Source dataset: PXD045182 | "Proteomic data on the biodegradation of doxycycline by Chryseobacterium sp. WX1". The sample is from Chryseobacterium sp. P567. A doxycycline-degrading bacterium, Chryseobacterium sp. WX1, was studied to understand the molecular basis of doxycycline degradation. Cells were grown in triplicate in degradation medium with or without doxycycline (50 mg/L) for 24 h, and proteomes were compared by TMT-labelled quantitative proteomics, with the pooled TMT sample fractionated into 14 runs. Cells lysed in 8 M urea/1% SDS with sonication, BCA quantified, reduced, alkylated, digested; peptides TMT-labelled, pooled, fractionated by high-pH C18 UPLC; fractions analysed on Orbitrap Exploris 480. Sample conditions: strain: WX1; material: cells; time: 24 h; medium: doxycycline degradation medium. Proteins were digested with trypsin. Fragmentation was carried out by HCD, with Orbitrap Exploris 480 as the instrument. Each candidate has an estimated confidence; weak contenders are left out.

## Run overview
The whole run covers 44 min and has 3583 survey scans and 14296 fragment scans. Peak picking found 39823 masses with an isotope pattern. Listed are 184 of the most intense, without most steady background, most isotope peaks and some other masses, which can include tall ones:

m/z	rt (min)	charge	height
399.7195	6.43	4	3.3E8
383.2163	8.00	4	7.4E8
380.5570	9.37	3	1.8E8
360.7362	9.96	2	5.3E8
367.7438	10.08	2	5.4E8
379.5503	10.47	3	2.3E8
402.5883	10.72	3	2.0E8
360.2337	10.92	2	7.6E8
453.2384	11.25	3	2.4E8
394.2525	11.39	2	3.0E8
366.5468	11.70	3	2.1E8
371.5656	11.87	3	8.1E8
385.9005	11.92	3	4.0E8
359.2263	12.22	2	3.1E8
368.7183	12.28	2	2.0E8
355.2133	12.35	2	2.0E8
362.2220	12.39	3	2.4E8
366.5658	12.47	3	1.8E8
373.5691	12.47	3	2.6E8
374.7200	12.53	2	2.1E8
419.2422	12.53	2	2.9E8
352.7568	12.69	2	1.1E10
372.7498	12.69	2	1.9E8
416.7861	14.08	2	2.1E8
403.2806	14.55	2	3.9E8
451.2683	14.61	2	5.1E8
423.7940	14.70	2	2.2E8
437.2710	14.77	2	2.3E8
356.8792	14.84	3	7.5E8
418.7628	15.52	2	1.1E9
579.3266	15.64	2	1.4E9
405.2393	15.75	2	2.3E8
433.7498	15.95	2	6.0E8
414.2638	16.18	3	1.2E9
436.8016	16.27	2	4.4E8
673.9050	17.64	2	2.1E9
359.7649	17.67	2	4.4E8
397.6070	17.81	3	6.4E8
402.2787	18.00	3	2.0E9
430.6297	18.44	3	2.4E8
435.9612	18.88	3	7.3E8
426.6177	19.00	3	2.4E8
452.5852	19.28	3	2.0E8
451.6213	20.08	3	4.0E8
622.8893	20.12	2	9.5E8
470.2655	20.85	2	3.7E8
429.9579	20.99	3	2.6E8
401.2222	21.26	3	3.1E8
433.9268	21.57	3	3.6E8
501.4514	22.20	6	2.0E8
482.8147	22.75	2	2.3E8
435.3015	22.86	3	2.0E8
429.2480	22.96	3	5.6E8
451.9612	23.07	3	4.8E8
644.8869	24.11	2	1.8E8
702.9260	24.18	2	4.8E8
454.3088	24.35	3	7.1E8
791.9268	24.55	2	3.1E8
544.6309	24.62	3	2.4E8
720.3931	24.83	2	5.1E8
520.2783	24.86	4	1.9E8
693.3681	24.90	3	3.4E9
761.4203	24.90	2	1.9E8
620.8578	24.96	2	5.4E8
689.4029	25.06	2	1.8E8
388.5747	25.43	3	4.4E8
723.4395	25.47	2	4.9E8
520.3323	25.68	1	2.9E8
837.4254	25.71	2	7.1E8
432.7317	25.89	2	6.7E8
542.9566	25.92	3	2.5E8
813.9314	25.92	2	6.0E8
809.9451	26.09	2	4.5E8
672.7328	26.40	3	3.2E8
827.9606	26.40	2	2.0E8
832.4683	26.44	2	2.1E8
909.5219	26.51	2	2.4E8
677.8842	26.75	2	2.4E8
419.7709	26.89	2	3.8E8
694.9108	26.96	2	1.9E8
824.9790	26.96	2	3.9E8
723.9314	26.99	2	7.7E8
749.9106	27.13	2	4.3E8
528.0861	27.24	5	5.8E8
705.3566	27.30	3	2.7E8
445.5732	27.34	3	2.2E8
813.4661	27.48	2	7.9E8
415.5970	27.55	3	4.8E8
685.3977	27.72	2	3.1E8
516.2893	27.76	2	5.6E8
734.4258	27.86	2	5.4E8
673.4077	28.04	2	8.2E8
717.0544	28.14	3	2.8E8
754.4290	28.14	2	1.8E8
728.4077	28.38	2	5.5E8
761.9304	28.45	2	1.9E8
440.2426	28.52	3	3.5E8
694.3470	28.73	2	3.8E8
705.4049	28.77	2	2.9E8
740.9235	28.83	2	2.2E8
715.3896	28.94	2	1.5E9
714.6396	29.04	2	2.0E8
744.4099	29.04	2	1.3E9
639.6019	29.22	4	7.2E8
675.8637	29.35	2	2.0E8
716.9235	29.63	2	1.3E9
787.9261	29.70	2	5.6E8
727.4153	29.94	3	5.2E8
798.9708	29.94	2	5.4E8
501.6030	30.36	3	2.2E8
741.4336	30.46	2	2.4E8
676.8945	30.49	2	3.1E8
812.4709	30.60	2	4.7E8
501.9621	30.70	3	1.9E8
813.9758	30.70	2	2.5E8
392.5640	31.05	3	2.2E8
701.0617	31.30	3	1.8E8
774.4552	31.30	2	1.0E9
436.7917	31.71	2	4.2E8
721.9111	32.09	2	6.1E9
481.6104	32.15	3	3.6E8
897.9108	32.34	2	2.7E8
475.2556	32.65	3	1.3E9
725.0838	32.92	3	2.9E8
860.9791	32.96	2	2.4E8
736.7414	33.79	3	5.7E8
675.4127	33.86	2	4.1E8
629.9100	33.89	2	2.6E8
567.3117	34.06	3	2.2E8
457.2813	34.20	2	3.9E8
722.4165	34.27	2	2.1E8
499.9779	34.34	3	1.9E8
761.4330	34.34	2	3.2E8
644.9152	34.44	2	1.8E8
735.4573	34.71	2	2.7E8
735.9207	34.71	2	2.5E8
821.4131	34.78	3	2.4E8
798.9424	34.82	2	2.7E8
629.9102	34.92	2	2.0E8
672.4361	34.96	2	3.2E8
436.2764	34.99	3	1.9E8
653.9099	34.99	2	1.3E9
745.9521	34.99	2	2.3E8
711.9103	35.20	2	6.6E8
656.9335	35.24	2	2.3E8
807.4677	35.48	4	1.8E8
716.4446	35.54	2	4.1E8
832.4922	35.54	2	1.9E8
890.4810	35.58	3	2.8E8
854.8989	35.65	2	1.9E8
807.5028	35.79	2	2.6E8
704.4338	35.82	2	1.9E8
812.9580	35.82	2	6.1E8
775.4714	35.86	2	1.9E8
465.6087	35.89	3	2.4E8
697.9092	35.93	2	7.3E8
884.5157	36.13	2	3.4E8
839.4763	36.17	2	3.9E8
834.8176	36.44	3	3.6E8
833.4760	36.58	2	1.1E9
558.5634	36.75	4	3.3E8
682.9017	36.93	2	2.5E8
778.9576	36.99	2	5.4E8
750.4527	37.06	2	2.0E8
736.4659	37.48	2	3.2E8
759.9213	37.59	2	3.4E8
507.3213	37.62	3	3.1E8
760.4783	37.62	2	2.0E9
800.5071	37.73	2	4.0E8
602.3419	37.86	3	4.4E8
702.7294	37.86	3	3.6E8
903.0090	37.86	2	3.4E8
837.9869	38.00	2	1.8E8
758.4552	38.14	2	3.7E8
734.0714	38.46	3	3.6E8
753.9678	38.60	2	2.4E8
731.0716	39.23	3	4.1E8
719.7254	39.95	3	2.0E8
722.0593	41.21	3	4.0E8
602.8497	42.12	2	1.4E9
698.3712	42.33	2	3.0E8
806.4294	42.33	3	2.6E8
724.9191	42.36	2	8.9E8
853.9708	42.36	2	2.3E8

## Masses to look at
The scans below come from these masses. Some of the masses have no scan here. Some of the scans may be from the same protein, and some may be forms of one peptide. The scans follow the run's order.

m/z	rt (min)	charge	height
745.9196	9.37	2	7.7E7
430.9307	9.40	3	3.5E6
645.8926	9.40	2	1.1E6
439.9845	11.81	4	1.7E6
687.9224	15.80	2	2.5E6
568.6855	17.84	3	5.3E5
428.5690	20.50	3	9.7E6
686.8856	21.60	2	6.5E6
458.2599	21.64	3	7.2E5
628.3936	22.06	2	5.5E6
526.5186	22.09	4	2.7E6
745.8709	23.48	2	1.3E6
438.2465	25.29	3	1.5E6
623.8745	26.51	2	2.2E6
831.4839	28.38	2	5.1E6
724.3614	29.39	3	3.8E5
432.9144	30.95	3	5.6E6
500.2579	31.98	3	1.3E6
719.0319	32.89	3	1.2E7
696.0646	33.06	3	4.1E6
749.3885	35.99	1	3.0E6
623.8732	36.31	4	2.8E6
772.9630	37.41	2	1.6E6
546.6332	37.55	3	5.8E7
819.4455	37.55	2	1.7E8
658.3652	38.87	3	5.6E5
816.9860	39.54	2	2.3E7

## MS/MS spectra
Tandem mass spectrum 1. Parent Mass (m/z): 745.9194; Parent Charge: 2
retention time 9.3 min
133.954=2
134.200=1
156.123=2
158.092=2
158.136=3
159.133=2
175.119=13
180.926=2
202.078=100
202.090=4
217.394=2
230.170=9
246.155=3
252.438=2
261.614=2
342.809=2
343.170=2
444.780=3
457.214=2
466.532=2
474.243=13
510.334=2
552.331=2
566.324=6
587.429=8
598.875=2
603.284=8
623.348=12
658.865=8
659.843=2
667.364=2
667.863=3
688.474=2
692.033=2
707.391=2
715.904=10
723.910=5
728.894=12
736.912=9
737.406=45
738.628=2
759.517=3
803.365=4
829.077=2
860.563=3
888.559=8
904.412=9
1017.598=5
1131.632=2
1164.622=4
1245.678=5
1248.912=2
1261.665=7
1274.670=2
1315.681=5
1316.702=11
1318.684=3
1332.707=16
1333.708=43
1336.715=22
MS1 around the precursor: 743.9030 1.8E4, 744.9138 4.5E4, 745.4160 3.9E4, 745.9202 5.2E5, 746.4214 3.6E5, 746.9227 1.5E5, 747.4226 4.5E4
Ion assignments: no assignments
Potential peptides: no peptide assigned

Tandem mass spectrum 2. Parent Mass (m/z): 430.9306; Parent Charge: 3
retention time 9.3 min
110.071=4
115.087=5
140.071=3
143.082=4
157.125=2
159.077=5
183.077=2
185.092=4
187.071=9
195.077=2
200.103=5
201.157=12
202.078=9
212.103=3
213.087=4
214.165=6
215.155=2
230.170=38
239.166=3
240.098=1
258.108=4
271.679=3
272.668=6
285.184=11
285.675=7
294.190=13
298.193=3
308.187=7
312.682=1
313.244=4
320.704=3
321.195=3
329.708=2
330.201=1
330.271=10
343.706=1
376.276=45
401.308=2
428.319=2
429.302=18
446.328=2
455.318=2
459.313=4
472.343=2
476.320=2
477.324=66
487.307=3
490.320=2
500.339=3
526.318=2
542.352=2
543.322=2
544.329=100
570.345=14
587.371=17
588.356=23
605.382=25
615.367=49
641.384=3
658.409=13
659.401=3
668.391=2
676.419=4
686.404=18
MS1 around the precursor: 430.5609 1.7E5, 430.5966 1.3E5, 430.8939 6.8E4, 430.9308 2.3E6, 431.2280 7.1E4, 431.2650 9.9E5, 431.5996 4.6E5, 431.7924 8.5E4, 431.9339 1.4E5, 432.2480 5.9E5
Ion assignments: y1 376.276, y2 477.324, y2^2+ 239.166, y3 605.382, y4 676.419, b2 429.302, b2^2+ 215.155, b3 544.329, b3^2+ 272.668, b4 615.367, b4^2+ 308.187, b5 686.404, b5^2+ 343.706, y2-H2O 459.313, y3-H2O 587.371, y3-NH3 588.356, y3-H2O^2+ 294.190, y4-H2O 658.409, y4-H2O^2+ 329.708, y4-NH3^2+ 330.201, b3-H2O 526.318, b5-H2O 668.391, a1 330.271, a2 401.308, AA-CO internal 115.087, AA internal 143.082, AD-CO internal 159.077, AD internal 187.071, AQ internal 200.103, ADA internal 258.108, whole tag 230.170
Potential peptides:
1. K[TMT6plex]ADAAQTK[TMT6plex] [0.85]
2. [TMT6plex]-KADAAQTK[TMT6plex] [0.05]
The site of the modification is ambiguous.

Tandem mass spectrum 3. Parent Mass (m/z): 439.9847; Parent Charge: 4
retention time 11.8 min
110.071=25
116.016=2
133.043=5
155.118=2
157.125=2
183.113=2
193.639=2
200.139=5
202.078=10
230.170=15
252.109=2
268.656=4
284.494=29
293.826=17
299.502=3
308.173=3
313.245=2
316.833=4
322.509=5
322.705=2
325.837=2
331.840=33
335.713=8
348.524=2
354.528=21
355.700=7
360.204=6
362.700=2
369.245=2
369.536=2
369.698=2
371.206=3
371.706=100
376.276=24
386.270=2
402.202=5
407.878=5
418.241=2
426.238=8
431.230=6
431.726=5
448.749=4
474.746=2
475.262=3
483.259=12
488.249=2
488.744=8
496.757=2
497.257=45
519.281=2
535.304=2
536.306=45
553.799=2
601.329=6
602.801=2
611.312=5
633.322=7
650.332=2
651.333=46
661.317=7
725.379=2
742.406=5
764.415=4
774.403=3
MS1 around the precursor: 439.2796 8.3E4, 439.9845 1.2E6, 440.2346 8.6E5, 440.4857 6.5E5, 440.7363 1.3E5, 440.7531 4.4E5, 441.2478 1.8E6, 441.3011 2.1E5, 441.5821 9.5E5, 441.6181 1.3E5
Ion assignments: y1 376.276, y2 536.306, y2^2+ 268.656, y3 651.333, y4 764.415, b1 386.270, b1^2+ 193.639, b5 742.406, b5^2+ 371.706, b6^3+ 293.826, b7^2+ 497.257, b7^3+ 331.840, b8^2+ 553.799, b8^3+ 369.536, b9^2+ 611.312, b9^3+ 407.878, y2-NH3 519.281, y3-H2O 633.322, b5-NH3 725.379, b5-H2O^2+ 362.700, b6-H2O^2+ 431.230, b6-NH3^2+ 431.726, b7-H2O^2+ 488.249, b7-NH3^2+ 488.744, b9-NH3^2+ 602.801, HN internal 252.109, imm(H) 110.071, imm(C(cam)) 133.043, whole tag 230.170
Potential peptides:
1. [TMT6plex]-RPGSDHNIDC[Carbamidomethyl]K[TMT6plex] [0.99]

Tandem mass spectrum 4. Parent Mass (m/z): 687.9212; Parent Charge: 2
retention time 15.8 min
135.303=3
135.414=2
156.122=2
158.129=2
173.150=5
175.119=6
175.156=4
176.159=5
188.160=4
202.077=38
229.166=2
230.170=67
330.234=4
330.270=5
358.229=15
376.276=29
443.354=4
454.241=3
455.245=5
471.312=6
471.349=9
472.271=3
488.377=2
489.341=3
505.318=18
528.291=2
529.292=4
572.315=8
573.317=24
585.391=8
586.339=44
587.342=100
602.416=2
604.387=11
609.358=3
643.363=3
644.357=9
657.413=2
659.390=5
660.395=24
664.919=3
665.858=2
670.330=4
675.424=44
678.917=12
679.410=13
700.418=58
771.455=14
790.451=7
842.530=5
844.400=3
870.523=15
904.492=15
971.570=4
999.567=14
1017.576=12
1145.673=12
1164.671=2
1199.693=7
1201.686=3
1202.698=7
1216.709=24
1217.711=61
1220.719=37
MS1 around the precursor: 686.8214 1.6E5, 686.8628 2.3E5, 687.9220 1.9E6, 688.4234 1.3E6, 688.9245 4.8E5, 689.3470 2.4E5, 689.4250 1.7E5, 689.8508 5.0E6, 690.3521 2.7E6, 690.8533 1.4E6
Ion assignments: y1 376.276, y2 505.318, y3 604.387, y4 675.424, y5 790.451, y6 904.492, y7 1017.576, b2 471.349, b3 585.391, b4 700.418, b5 771.455, b6 870.523, b7 999.567, y4-H2O 657.413, a1 330.270, a2 443.354, a6 842.530, a7 971.570, prec-H2O^2+ 678.917, prec-NH3^2+ 679.410, whole tag 230.170
Potential peptides:
1. K[TMT6plex]LNDAVEK[TMT6plex] [0.70]
2. [TMT6plex]-KLNDAVEK[TMT6plex] [0.30]
The site of the modification is ambiguous.

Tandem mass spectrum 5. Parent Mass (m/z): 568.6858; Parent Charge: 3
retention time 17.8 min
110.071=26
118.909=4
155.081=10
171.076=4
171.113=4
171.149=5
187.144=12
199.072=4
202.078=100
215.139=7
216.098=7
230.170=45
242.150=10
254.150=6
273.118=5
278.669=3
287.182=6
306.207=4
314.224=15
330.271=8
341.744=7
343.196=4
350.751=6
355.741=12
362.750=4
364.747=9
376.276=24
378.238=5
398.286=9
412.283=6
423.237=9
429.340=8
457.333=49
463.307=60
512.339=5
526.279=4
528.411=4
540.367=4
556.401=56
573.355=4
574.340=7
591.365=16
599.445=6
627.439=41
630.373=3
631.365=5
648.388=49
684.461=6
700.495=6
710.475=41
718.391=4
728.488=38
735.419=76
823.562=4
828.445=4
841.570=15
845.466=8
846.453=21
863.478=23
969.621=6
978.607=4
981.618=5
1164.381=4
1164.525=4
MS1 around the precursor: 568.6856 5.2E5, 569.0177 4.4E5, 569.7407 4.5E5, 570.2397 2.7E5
Ion assignments: y1 376.276, y2 463.307, y3 591.365, y4 648.388, y5 735.419, y6 863.478, b2 457.333, b3 556.401, b4 627.439, b4^2+ 314.224, b5 728.488, b5^2+ 364.747, b6 841.570, b7 969.621, y3-H2O 573.355, y3-NH3 574.340, y3-H2O^2+ 287.182, y4-H2O 630.373, y4-NH3 631.365, y5-NH3 718.391, y6-H2O 845.466, y6-NH3 846.453, y6-H2O^2+ 423.237, b5-H2O 710.475, b5-H2O^2+ 355.741, b6-H2O 823.562, b6-H2O^2+ 412.283, a1 330.271, a2 429.340, a3 528.411, a4 599.445, a5 700.495, VA internal 171.113, TL-CO internal 187.144, TL internal 215.139, QS internal 216.098, LQ internal 242.150, QSG internal 273.118, TLQ internal 343.196, whole tag 230.170
Potential peptides:
1. K[TMT6plex]VVATLQSGQSK[TMT6plex] [0.85]
2. [TMT6plex]-KVVATLQSGQSK[TMT6plex] [0.10]
The site of the modification is ambiguous.

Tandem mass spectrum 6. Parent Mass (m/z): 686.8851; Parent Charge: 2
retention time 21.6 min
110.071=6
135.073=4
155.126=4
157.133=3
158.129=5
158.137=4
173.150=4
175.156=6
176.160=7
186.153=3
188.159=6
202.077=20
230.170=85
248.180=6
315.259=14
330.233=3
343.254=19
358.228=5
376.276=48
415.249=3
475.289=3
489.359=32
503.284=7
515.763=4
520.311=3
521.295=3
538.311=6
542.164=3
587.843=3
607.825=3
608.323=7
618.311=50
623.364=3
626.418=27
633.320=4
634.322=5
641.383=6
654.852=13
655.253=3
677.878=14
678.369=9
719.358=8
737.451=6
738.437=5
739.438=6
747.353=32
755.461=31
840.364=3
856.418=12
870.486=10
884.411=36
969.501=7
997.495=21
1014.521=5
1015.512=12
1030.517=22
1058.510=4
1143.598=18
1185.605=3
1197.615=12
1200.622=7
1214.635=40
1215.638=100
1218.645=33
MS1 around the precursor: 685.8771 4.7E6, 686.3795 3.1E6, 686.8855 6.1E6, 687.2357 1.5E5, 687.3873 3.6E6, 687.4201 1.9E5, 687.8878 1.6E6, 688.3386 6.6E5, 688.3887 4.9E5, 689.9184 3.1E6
Ion assignments: y1 376.276, y2 489.359, y3 626.418, y4 755.461, y5 870.486, y6 1030.517, y6^2+ 515.763, b1 343.254, b2 503.284, b3 618.311, b4 747.353, b5 884.411, b6 997.495, y4-H2O 737.451, y4-NH3 738.437, a1 315.259, a2 475.289, a4 719.358, a5 856.418, a6 969.501, prec-H2O^2+ 677.878, prec-NH3^2+ 678.369, C[Carbamidomethyl]DEH internal 542.164, imm(H) 110.071, whole tag 230.170
Potential peptides:
1. [TMT6plex]-LC[Carbamidomethyl]DEHLK[TMT6plex] [0.99]

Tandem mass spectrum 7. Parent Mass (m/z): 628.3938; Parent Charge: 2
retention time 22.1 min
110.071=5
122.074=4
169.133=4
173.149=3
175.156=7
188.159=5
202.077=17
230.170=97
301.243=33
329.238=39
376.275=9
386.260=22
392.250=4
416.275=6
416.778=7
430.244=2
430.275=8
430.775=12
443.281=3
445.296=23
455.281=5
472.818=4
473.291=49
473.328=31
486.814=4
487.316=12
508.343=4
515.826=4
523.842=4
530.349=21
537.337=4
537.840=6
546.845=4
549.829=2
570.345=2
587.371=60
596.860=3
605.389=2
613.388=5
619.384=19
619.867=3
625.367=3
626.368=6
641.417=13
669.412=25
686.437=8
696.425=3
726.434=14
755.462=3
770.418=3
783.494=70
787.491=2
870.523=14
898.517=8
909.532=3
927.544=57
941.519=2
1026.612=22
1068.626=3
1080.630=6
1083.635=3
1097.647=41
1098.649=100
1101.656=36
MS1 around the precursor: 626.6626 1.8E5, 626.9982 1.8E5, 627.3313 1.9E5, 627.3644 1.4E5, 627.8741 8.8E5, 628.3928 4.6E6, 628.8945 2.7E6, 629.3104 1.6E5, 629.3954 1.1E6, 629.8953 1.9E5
Ion assignments: y1 376.275, y2 473.328, y3 530.349, y4 587.371, y5 686.437, y6 783.494, y6^2+ 392.250, y7 870.523, y8 927.544, b1 329.238, b2 386.260, b3 473.291, b4 570.345, b5 669.412, b6 726.434, y8-H2O 909.532, b3-H2O 455.281, a1 301.243, a3 445.296, a5 641.417, prec-H2O^2+ 619.384, whole tag 230.170
Potential peptides:
1. [TMT6plex]-VGSPVGGPK[TMT6plex] [0.99]

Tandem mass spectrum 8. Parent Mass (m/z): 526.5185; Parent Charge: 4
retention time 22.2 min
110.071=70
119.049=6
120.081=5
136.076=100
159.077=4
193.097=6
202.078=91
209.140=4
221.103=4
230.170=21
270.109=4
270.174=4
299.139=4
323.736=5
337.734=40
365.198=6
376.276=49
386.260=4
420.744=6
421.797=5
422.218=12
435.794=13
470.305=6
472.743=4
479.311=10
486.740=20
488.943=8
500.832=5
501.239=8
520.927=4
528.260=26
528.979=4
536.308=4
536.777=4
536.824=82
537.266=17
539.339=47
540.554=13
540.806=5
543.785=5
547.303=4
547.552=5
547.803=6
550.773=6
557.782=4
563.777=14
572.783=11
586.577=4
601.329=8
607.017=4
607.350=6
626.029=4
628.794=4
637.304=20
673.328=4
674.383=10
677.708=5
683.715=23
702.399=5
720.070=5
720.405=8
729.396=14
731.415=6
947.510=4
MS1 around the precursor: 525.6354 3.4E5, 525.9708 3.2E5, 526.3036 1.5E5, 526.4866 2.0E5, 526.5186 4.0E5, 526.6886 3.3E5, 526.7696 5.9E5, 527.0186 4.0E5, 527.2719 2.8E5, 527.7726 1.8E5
Ion assignments: y1 376.276, y2 539.339, y2^2+ 270.174, y3 702.399, b3 601.329, b4^2+ 365.198, b5^2+ 422.218, b6^2+ 486.740, b7^2+ 537.266, b8^2+ 572.783, b9^2+ 637.304, y8-NH3^2+ 557.782, b7-H2O^2+ 528.260, b8-H2O^2+ 563.777, b9-NH3^2+ 628.794, imm(H) 110.071, imm(F) 120.081, imm(Y) 136.076, whole tag 230.170
Potential peptides:
1. [TMT6plex]-FSHQNETAEAGYYK[TMT6plex] [0.99]

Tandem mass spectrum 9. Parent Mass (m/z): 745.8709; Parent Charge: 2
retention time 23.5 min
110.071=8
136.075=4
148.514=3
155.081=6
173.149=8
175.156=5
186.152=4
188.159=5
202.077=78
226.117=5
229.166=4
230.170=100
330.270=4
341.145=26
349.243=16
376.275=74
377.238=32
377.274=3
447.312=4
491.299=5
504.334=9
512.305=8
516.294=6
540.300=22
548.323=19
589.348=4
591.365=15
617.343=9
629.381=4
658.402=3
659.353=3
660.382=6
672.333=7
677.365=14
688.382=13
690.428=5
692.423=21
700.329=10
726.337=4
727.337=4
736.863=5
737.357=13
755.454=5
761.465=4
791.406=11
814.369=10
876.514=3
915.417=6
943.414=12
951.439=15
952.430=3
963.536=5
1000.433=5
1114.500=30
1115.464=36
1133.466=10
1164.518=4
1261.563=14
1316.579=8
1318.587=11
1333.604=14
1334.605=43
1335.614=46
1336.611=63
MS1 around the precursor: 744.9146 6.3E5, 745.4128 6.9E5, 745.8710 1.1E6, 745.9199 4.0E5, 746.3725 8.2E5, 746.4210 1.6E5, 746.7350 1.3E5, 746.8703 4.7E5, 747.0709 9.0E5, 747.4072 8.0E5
Ion assignments: y1 376.275, y2 491.299, y3 548.323, y4 677.365, y5 791.406, y6 951.439, y7 1114.500, b1 377.238, b2 540.300, b3 700.329, b4 814.369, b5 943.414, b6 1000.433, b7 1115.464, y4-H2O 659.353, a1 349.243, a2 512.305, a3 672.333, a5 915.417, prec-H2O^2+ 736.863, prec-NH3^2+ 737.357, imm(Y) 136.075, whole tag 230.170
Potential peptides:
1. [TMT6plex]-FYC[Carbamidomethyl]NEGDK[TMT6plex] [0.99]

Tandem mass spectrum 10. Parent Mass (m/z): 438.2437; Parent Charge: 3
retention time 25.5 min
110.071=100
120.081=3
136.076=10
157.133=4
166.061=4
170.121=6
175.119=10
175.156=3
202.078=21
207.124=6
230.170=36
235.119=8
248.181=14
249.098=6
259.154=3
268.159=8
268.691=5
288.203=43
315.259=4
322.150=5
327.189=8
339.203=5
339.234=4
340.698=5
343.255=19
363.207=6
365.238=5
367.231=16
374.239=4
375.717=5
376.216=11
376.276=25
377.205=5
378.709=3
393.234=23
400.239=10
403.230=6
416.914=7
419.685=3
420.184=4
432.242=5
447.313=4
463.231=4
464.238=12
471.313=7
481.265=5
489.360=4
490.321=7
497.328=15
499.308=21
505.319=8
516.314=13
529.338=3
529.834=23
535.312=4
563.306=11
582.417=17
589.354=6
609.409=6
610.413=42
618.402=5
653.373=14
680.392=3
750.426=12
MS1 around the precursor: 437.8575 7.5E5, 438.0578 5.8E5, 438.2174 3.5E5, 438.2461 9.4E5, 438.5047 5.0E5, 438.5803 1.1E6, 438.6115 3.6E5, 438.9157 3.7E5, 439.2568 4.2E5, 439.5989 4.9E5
Ion assignments: y1 175.119, y2 288.203, y3 403.230, y4 516.314, y5 653.373, y5^2+ 327.189, y6 750.426, y6^2+ 375.717, b1 377.205, b2 464.238, b3 563.306, b2-CH4SO 400.239, b3-CH4SO 499.308, a3 535.312, prec-CH4SO^3+ 416.914, prec-H2O^3+ 432.242, PHLD internal 463.231, imm(H) 110.071, whole tag 230.170
Potential peptides:
1. [TMT6plex]-M[Oxidation]SVPHLDLR [0.90]

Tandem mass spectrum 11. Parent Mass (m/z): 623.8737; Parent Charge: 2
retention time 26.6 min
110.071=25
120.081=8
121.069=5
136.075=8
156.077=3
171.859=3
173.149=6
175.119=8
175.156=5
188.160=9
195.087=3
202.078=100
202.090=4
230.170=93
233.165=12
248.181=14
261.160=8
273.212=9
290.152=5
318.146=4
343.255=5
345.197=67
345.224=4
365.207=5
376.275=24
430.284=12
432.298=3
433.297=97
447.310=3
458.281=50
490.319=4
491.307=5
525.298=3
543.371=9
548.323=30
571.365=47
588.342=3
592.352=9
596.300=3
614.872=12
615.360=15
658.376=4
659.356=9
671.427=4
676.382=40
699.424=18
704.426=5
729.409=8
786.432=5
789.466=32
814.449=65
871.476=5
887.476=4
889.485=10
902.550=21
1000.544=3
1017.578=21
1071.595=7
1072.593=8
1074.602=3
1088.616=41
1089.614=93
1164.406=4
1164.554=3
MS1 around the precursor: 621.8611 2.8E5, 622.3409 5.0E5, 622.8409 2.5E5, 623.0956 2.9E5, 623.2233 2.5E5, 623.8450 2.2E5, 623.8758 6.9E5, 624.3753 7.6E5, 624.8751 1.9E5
Ion assignments: y1 376.275, y2 433.297, y3 548.323, y4 676.382, y5 789.466, y6 902.550, b1 345.197, b2 458.281, b3 571.365, b4 699.424, b5 814.449, b6 871.476, y4-H2O 658.376, y4-NH3 659.356, a2 430.284, a3 543.371, a4 671.427, prec-H2O^2+ 614.872, prec-NH3^2+ 615.360, whole tag 230.170
Potential peptides:
1. [TMT6plex]-DLLQDGK[TMT6plex] [0.95]

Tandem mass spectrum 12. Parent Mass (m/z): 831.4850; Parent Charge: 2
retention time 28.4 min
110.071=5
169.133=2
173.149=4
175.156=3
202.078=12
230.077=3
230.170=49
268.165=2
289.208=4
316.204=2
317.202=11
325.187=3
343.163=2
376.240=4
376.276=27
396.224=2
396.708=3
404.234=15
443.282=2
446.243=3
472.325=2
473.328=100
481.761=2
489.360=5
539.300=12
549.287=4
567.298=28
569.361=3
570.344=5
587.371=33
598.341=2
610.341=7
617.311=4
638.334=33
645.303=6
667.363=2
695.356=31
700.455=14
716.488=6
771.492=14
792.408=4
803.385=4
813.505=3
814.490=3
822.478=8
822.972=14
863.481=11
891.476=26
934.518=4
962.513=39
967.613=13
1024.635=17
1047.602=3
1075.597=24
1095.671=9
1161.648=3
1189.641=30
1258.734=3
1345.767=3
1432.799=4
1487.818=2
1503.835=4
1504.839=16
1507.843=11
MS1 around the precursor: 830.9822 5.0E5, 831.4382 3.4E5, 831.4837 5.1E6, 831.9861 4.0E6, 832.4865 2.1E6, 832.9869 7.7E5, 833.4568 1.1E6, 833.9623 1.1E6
Ion assignments: y1 376.276, y2 473.328, y3 587.371, y4 700.455, y5 771.492, y7 967.613, y8 1024.635, y9 1095.671, y10 1258.734, y11 1345.767, b1 317.202, b2 404.234, b3 567.298, b4 638.334, b5 695.356, b6 792.408, b7 891.476, b8 962.513, b9 1075.597, b10 1189.641, y3-H2O 569.361, y3-NH3 570.344, b3-H2O 549.287, a1 289.208, a2 376.240, a3 539.300, a4 610.341, a5 667.363, a7 863.481, a8 934.518, a9 1047.602, a10 1161.648, prec-H2O^2+ 822.478, prec-NH3^2+ 822.972, PVA internal 268.165, INP internal 325.187, AINP internal 396.224, whole tag 230.170
Potential peptides:
1. [TMT6plex]-SSYAGPVAINPK[TMT6plex] [0.99]

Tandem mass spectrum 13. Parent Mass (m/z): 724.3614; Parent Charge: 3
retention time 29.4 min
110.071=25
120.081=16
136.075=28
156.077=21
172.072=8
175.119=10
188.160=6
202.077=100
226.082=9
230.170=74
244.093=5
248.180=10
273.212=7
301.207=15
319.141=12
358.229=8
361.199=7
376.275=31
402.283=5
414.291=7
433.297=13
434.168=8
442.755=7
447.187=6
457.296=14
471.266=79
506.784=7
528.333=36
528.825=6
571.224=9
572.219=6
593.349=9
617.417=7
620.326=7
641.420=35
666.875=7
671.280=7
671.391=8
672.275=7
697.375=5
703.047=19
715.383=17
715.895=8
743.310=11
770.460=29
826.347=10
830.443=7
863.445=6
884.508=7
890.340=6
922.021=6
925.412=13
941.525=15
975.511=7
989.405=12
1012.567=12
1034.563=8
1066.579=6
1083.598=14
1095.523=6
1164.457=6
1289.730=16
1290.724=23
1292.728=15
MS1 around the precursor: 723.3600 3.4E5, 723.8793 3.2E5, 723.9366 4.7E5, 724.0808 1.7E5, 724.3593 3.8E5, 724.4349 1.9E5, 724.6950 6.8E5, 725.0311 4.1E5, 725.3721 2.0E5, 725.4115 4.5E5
Ion assignments: y1 156.077, y2 319.141, y3 434.168, y4 571.224, y5 672.275, y6 743.310, y7 890.340, y8 989.405, b1 358.229, b2 457.296, b3 528.333, b4 641.420, b5 770.460, b6 884.508, b7 941.525, b8 1012.567, b9 1083.598, y7-CH4SO 826.347, y8-CH4SO 925.412, y10-CH4SO 1095.523, b9-NH3 1066.579, imm(H) 110.071, imm(Y) 136.075, whole tag 230.170
Potential peptides:
1. [TMT6plex]-QVALENGAAVVM[Oxidation]ATHDYH [0.99]

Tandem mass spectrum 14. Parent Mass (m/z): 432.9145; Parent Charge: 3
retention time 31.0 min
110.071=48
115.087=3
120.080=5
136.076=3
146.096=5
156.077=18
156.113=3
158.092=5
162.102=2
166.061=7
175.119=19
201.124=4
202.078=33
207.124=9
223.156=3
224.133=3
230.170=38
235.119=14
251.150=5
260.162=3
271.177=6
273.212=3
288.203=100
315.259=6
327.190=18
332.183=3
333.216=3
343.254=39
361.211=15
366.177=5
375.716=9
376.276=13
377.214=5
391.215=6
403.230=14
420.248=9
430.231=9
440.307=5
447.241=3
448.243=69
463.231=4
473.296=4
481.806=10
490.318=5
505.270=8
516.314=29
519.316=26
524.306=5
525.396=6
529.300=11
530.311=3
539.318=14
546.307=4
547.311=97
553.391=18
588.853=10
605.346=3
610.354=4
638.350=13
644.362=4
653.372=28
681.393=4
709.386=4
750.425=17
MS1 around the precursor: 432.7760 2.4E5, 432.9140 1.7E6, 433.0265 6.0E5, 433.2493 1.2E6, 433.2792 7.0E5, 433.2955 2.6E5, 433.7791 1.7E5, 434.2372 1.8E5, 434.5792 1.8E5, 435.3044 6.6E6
Relative to scan 10, the neutral mass is about 15.99 Da lighter. Recurring here: scan 10's y1, y2, y3, y4, y5, y5^2+, y6 and y6^2+. Shifted by that mass: scan 10's b1 to 361.211, b2 to 448.243, b3 to 547.311.
Ion assignments: y1 175.119, y2 288.203, y3 403.230, y4 516.314, y5 653.372, y5^2+ 327.190, y6 750.425, y6^2+ 375.716, b1 361.211, b2 448.243, b3 547.311, b4 644.362, b5^2+ 391.215, b7^2+ 505.270, y1-NH3 158.092, y2-NH3 271.177, b2-H2O 430.231, b3-H2O 529.300, a1 333.216, a2 420.248, a3 519.316, PH-CO internal 207.124, HL-CO internal 223.156, PH internal 235.119, HL internal 251.150, HLD internal 366.177, PHLD internal 463.231, imm(H) 110.071, whole tag 230.170
Potential peptides:
1. [TMT6plex]-MSVPHLDLR [0.99]

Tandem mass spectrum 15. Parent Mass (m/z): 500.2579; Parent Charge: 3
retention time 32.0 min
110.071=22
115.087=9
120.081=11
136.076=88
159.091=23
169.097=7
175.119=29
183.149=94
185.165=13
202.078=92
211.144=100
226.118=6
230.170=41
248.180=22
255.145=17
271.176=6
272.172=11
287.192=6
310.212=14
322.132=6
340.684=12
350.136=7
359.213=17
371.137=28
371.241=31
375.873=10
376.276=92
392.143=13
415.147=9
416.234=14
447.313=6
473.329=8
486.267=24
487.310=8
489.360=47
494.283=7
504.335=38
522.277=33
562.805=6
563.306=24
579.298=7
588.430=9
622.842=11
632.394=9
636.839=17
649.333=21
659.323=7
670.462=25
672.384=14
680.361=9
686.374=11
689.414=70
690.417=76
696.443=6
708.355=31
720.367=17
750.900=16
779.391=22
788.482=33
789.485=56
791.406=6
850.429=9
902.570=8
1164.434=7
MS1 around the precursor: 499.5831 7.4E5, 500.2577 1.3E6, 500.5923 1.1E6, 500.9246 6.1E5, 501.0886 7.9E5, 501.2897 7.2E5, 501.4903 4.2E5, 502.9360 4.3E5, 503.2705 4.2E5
Ion assignments: y1 175.119, y2 272.172, y3 371.241, y4 486.267, y5 649.333, y6 720.367, y7 791.406, b1 359.213, b2 522.277, b3 708.355, b4 779.391, b5 850.429, y2-NH3 255.145, a2 494.283, a3 680.361, AYD internal 350.136, imm(Y) 136.076, imm(W) 159.091, whole tag 230.170
Potential peptides:
1. [TMT6plex]-EYWAAYDVPR [0.98]

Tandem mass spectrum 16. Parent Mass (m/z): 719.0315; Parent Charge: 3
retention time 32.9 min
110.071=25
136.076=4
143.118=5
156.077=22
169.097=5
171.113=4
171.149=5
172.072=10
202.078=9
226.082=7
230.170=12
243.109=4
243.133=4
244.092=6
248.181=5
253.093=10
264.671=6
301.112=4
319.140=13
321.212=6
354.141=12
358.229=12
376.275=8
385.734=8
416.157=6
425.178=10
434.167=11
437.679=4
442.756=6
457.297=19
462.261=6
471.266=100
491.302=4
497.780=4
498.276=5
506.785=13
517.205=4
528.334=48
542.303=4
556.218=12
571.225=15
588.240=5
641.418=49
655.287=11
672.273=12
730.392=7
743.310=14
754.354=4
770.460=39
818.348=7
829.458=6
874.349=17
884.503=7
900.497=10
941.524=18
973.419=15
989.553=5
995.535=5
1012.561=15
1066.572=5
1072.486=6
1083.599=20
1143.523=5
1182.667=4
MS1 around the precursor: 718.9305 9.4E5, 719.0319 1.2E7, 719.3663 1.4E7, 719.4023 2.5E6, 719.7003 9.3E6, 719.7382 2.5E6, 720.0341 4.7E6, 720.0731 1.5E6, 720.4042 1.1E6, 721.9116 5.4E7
Against scan 13, this peptide measures about 15.99 Da lighter. The peaks in common include scan 13's b8, b9, y1, y2, y3, y4, y5 and y6. Shifted by that mass: scan 13's y7 to 874.349, y8 to 973.419.
Ion assignments: y1 156.077, y2 319.140, y3 434.167, y4 571.225, y5 672.273, y6 743.310, y7 874.349, y7^2+ 437.679, y8 973.419, y9 1072.486, y10 1143.523, b1 358.229, b2 457.297, b3 528.334, b4 641.418, b5 770.460, b6 884.503, b7 941.524, b8 1012.561, b9 1083.599, b10 1182.667, y3-H2O 416.157, b8-NH3 995.535, b9-NH3 1066.572, VA-CO internal 143.118, VA internal 171.113, NG internal 172.072, EN-H2O internal 226.082, NGA internal 243.109, LE internal 243.133, EN internal 244.092, HD internal 253.093, ENG internal 301.112, THD internal 354.141, ATHD internal 425.178, THDY internal 517.205, imm(H) 110.071, imm(Y) 136.076, whole tag 230.170
Potential peptides:
1. [TMT6plex]-QVALENGAAVVMATHDYH [0.99]

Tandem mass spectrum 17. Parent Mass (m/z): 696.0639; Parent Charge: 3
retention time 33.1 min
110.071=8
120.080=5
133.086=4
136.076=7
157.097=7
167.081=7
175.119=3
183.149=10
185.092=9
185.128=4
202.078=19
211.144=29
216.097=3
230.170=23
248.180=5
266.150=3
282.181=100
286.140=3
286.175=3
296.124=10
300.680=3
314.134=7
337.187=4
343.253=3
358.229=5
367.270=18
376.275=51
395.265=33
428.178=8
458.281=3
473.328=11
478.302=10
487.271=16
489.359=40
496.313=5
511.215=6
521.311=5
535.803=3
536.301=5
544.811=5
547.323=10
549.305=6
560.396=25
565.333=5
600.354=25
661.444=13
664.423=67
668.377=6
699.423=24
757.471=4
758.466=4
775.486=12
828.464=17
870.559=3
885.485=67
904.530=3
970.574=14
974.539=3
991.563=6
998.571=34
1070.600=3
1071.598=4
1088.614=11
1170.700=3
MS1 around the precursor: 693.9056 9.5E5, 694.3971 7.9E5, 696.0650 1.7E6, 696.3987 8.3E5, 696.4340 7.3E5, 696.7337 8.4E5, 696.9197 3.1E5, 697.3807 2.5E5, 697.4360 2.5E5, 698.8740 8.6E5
Ion assignments: no assignments
Potential peptides: no peptide assigned

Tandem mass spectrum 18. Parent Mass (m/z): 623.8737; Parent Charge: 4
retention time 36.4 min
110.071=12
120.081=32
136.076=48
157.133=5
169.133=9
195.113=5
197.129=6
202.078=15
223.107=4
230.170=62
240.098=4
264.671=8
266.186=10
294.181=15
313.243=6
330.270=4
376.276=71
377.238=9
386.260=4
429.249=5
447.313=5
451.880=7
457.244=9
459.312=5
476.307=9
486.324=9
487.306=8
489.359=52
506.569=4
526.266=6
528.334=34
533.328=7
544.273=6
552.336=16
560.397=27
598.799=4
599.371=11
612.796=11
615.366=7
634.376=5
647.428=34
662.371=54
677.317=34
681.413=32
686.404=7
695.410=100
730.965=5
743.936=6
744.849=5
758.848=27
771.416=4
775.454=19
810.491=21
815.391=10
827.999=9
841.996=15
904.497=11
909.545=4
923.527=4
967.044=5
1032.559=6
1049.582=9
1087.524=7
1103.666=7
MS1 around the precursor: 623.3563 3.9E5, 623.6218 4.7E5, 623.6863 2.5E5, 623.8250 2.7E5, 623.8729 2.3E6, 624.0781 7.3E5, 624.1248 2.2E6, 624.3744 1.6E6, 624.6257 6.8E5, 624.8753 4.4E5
Ion assignments: y1 376.276, y2 489.359, y3 560.397, y4 647.428, y5 810.491, y8 1103.666, y8^2+ 552.336, y9^2+ 730.965, b1 377.238, b2 476.307, b3 533.328, b4 662.371, b5 775.454, b6 904.497, b7 1032.559, b8^2+ 695.410, b9^2+ 743.936, b11^2+ 841.996, b12^2+ 923.527, b13^2+ 967.044, b8-H2O^2+ 686.404, a4 634.376, PV-CO internal 169.133, PP internal 195.113, PV internal 197.129, PPV internal 294.181, PPVY internal 457.244, QK[TMT6plex] internal 486.324, PPVYS internal 544.273, EQK[TMT6plex] internal 615.366, imm(F) 120.081, imm(Y) 136.076, whole tag 230.170
Potential peptides:
1. [TMT6plex]-FVGEIEQK[TMT6plex]PPVYSAIK[TMT6plex] [0.99]

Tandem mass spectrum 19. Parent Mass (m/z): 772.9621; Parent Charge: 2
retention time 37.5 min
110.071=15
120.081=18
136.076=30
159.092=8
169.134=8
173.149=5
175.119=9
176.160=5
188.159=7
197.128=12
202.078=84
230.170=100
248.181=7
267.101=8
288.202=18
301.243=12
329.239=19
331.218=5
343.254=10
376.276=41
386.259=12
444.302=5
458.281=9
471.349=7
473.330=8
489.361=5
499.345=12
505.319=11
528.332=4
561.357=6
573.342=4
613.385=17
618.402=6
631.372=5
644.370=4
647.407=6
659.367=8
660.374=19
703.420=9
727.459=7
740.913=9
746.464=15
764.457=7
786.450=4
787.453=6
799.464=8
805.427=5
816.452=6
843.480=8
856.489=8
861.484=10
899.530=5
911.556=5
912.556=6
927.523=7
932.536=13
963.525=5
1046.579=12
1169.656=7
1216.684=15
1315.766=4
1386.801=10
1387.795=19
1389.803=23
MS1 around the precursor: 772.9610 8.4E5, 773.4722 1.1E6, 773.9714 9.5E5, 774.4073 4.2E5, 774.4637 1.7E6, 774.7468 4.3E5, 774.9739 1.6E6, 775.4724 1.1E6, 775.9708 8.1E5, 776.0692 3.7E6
Ion assignments: y1 376.276, y2 505.319, y3 618.402, y5 746.464, y6 932.536, y7 1046.579, y9 1216.684, b1 329.239, b2 386.259, b3 499.345, b4 613.385, b5 799.464, b6 856.489, b7 927.523, b9 1169.656, a1 301.243, a3 471.349, a7 899.530, prec-NH3^2+ 764.457, imm(W) 159.092, whole tag 230.170
Potential peptides:
1. [TMT6plex]-VGINWGAIEK[TMT6plex] [0.99]

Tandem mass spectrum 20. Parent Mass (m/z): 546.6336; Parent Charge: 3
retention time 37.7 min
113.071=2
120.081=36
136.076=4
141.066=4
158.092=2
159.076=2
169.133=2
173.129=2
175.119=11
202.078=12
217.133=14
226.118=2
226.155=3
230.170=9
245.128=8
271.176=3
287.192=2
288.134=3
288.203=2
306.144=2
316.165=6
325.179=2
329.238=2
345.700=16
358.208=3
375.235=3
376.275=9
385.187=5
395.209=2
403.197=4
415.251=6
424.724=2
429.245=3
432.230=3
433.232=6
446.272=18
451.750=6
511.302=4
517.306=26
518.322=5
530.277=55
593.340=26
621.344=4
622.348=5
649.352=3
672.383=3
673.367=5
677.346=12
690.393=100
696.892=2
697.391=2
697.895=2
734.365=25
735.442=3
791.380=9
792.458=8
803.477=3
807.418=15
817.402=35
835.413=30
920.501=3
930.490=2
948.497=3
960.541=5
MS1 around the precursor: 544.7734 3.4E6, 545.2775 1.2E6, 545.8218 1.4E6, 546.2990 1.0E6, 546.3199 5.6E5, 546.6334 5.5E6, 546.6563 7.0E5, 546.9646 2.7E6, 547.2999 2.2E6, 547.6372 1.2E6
Ion assignments: y1 175.119, y2 288.203, y3 375.235, y4 446.272, y5 593.340, y6 690.393, y6^2+ 345.700, y7 803.477, b1 287.192, b2 415.251, b3 530.277, b4 677.346, b5 734.365, b6 835.413, b7 948.497, y1-NH3 158.092, y2-NH3 271.176, y3-NH3 358.208, y4-NH3 429.245, y6-H2O 672.383, y6-NH3 673.367, b6-H2O 817.402, b7-H2O 930.490, a4 649.352, a6 807.418, a7 920.501, GT-H2O internal 141.066, GT internal 159.076, PF-CO internal 217.133, PF internal 245.128, FGT-H2O internal 288.134, FGT internal 306.144, PFA internal 316.165, PFAS internal 403.197, imm(F) 120.081, whole tag 230.170
Potential peptides:
1. [TMT6plex]-GQDFGTIPFASIR [0.99]

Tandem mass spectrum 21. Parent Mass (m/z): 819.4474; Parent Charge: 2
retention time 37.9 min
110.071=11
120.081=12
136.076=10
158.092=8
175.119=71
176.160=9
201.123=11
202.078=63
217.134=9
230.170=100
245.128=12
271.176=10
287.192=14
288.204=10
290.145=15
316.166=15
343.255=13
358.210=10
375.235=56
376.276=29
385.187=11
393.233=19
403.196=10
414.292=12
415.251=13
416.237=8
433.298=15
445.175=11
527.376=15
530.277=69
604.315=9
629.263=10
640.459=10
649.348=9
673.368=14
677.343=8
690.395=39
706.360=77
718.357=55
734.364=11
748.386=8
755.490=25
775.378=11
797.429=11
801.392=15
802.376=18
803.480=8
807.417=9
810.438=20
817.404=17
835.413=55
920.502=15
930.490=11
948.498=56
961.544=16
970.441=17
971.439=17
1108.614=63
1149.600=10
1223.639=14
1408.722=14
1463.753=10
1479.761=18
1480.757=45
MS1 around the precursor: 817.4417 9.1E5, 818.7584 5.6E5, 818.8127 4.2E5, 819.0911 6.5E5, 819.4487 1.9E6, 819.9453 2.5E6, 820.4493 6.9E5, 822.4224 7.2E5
Same neutral mass as scan 20, at another charge and at about the same time. The peaks in common include scan 20's b5, b6, b7, y1, y2, y3, y6 and y7.
Ion assignments: y1 175.119, y2 288.204, y3 375.235, y6 690.395, y7 803.480, y9 961.544, y10 1108.614, y11 1223.639, b1 287.192, b2 415.251, b3 530.277, b4 677.343, b5 734.364, b6 835.413, b7 948.498, y1-NH3 158.092, y2-NH3 271.176, y3-NH3 358.210, y6-NH3 673.368, y7-H2O^2+ 393.233, b6-H2O 817.404, b7-H2O 930.490, a4 649.348, a6 807.417, a7 920.502, prec-H2O^2+ 810.438, SI internal 201.123, PF-CO internal 217.134, PF internal 245.128, PFA internal 316.166, PFAS internal 403.196, imm(F) 120.081, whole tag 230.170
Potential peptides:
1. [TMT6plex]-GQDFGTIPFASIR [0.99]

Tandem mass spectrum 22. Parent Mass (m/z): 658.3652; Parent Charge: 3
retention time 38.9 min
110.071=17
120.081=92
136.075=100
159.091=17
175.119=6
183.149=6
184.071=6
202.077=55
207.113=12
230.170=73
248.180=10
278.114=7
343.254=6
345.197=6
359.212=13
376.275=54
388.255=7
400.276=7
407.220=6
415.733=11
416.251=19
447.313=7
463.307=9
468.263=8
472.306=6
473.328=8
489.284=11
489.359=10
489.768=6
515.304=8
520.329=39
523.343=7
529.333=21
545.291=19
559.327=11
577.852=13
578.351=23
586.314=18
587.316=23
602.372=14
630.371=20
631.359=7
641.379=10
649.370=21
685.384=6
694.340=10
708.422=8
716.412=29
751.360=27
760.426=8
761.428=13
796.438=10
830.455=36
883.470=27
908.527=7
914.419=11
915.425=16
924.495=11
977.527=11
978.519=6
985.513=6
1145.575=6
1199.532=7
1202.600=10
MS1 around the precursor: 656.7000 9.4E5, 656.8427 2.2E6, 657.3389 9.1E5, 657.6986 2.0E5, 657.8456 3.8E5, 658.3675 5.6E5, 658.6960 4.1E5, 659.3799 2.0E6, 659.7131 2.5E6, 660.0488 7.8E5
Ion assignments: y1 376.275, y2 463.307, y3 520.329, y4 649.370, y5 796.438, y6 883.470, b3 489.284, b4 602.372, b5 716.412, b6 830.455, b7 977.527, y4-H2O 631.359, imm(F) 120.081, whole tag 230.170
Potential peptides:
1. [TMT6plex]-TASLNNFISFEGSK[TMT6plex] [0.99]

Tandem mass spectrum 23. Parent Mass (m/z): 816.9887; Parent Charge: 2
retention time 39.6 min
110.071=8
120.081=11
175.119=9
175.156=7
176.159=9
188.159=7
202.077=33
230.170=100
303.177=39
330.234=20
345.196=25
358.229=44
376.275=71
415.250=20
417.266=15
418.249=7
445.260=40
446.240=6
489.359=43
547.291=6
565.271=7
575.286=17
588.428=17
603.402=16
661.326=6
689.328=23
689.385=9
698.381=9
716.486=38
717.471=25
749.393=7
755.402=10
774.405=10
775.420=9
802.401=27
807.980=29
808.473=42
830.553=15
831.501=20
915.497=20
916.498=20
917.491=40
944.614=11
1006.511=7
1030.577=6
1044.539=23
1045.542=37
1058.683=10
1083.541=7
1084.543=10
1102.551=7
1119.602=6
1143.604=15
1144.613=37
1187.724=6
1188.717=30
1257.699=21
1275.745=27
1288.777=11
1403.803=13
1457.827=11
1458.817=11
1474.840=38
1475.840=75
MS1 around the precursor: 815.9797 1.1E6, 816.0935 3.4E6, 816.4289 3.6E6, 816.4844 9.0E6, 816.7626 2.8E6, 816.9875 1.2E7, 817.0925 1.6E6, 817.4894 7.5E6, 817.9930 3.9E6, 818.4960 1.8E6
Ion assignments: y1 376.275, y2 489.359, y3 603.402, y4 716.486, y8 1188.717, y9 1275.745, b1 358.229, b2 445.260, b4 689.385, b6 917.491, b7 1030.577, b8 1144.613, b9 1257.699, a1 330.234, a2 417.266, prec-H2O^2+ 807.980, prec-NH3^2+ 808.473, imm(F) 120.081, whole tag 230.170
Potential peptides:
1. [TMT6plex]-QSPFIDLNLK[TMT6plex] [0.98]

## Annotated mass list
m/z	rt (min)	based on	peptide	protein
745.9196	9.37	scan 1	unlabelled	-
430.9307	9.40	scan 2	K[TMT6plex]ADAAQTK[TMT6plex] (site uncertain)	OmpH family outer membrane protein (A0A411DNX3)
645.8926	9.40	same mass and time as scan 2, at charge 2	K[TMT6plex]ADAAQTK[TMT6plex] (site uncertain)	OmpH family outer membrane protein (A0A411DNX3)
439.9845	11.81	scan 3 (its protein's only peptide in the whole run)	[TMT6plex]-RPGSDHNIDC[Carbamidomethyl]K[TMT6plex]	Alkylphosphonate utilization protein (A0AAD0YVL2) (rests on one peptide)
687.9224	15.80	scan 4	K[TMT6plex]LNDAVEK[TMT6plex] (site uncertain)	OmpH family outer membrane protein (A0A411DNX3)
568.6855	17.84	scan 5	K[TMT6plex]VVATLQSGQSK[TMT6plex] (site uncertain)	DUF4295 domain-containing protein (A0A411DK50)
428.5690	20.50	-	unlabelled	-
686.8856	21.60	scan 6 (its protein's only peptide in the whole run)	[TMT6plex]-LC[Carbamidomethyl]DEHLK[TMT6plex]	frr (rests on one peptide)
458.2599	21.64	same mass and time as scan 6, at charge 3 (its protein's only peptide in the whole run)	[TMT6plex]-LC[Carbamidomethyl]DEHLK[TMT6plex]	frr (rests on one peptide)
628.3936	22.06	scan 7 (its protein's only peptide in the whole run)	[TMT6plex]-VGSPVGGPK[TMT6plex]	SbsA Ig-like domain-containing protein (A0A411DNW9) (rests on one peptide)
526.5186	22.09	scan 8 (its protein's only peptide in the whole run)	[TMT6plex]-FSHQNETAEAGYYK[TMT6plex]	Glycoside hydrolase family 92 protein (A0A411DSH4) (rests on one peptide)
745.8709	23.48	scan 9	[TMT6plex]-FYC[Carbamidomethyl]NEGDK[TMT6plex]	psd
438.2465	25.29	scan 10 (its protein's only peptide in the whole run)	[TMT6plex]-M[Oxidation]SVPHLDLR	mqo (rests on one peptide)
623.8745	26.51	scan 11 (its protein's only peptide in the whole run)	[TMT6plex]-DLLQDGK[TMT6plex]	Glycosyltransferase (A0A411DR49) (rests on one peptide)
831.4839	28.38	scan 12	[TMT6plex]-SSYAGPVAINPK[TMT6plex]	YncE family protein (A0A411DNP5)
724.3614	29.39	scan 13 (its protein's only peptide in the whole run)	[TMT6plex]-QVALENGAAVVM[Oxidation]ATHDYH	Cell division ATP-binding protein FtsE (A0A411DHX2) (rests on one peptide)
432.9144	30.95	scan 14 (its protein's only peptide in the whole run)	[TMT6plex]-MSVPHLDLR	mqo (rests on one peptide)
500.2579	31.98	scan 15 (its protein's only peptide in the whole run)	[TMT6plex]-EYWAAYDVPR	Class I SAM-dependent methyltransferase (A0AAD0YXU0) (rests on one peptide)
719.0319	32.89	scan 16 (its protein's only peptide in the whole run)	[TMT6plex]-QVALENGAAVVMATHDYH	Cell division ATP-binding protein FtsE (A0A411DHX2) (rests on one peptide)
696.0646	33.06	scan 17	unlabelled	-
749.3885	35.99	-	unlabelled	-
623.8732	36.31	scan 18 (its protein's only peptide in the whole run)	[TMT6plex]-FVGEIEQK[TMT6plex]PPVYSAIK[TMT6plex]	truB (rests on one peptide)
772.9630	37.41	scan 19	[TMT6plex]-VGINWGAIEK[TMT6plex]	TerD family protein (A0A411DPV6)
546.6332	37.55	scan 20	[TMT6plex]-GQDFGTIPFASIR	TerD family protein (A0A411DPV6)
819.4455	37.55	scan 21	[TMT6plex]-GQDFGTIPFASIR	TerD family protein (A0A411DPV6)
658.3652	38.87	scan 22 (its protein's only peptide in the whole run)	[TMT6plex]-TASLNNFISFEGSK[TMT6plex]	murF (rests on one peptide)
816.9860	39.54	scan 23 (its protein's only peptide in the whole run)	[TMT6plex]-QSPFIDLNLK[TMT6plex]	a variant or close relative of paaZ (rests on one peptide)

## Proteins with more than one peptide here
- Scans 2 and 4: 2 peptides of OmpH family outer membrane protein (EU348_12730, A0A411DNX3, Chryseobacterium indologenes). These scans cover residues 61-68 and 123-130 of its 167 residues.
- Scans 19, 20 and 21: 2 peptides of TerD family protein (EU348_14705, A0A411DPV6, Chryseobacterium indologenes). These scans cover residues 26-35 and 122-134 of its 202 residues.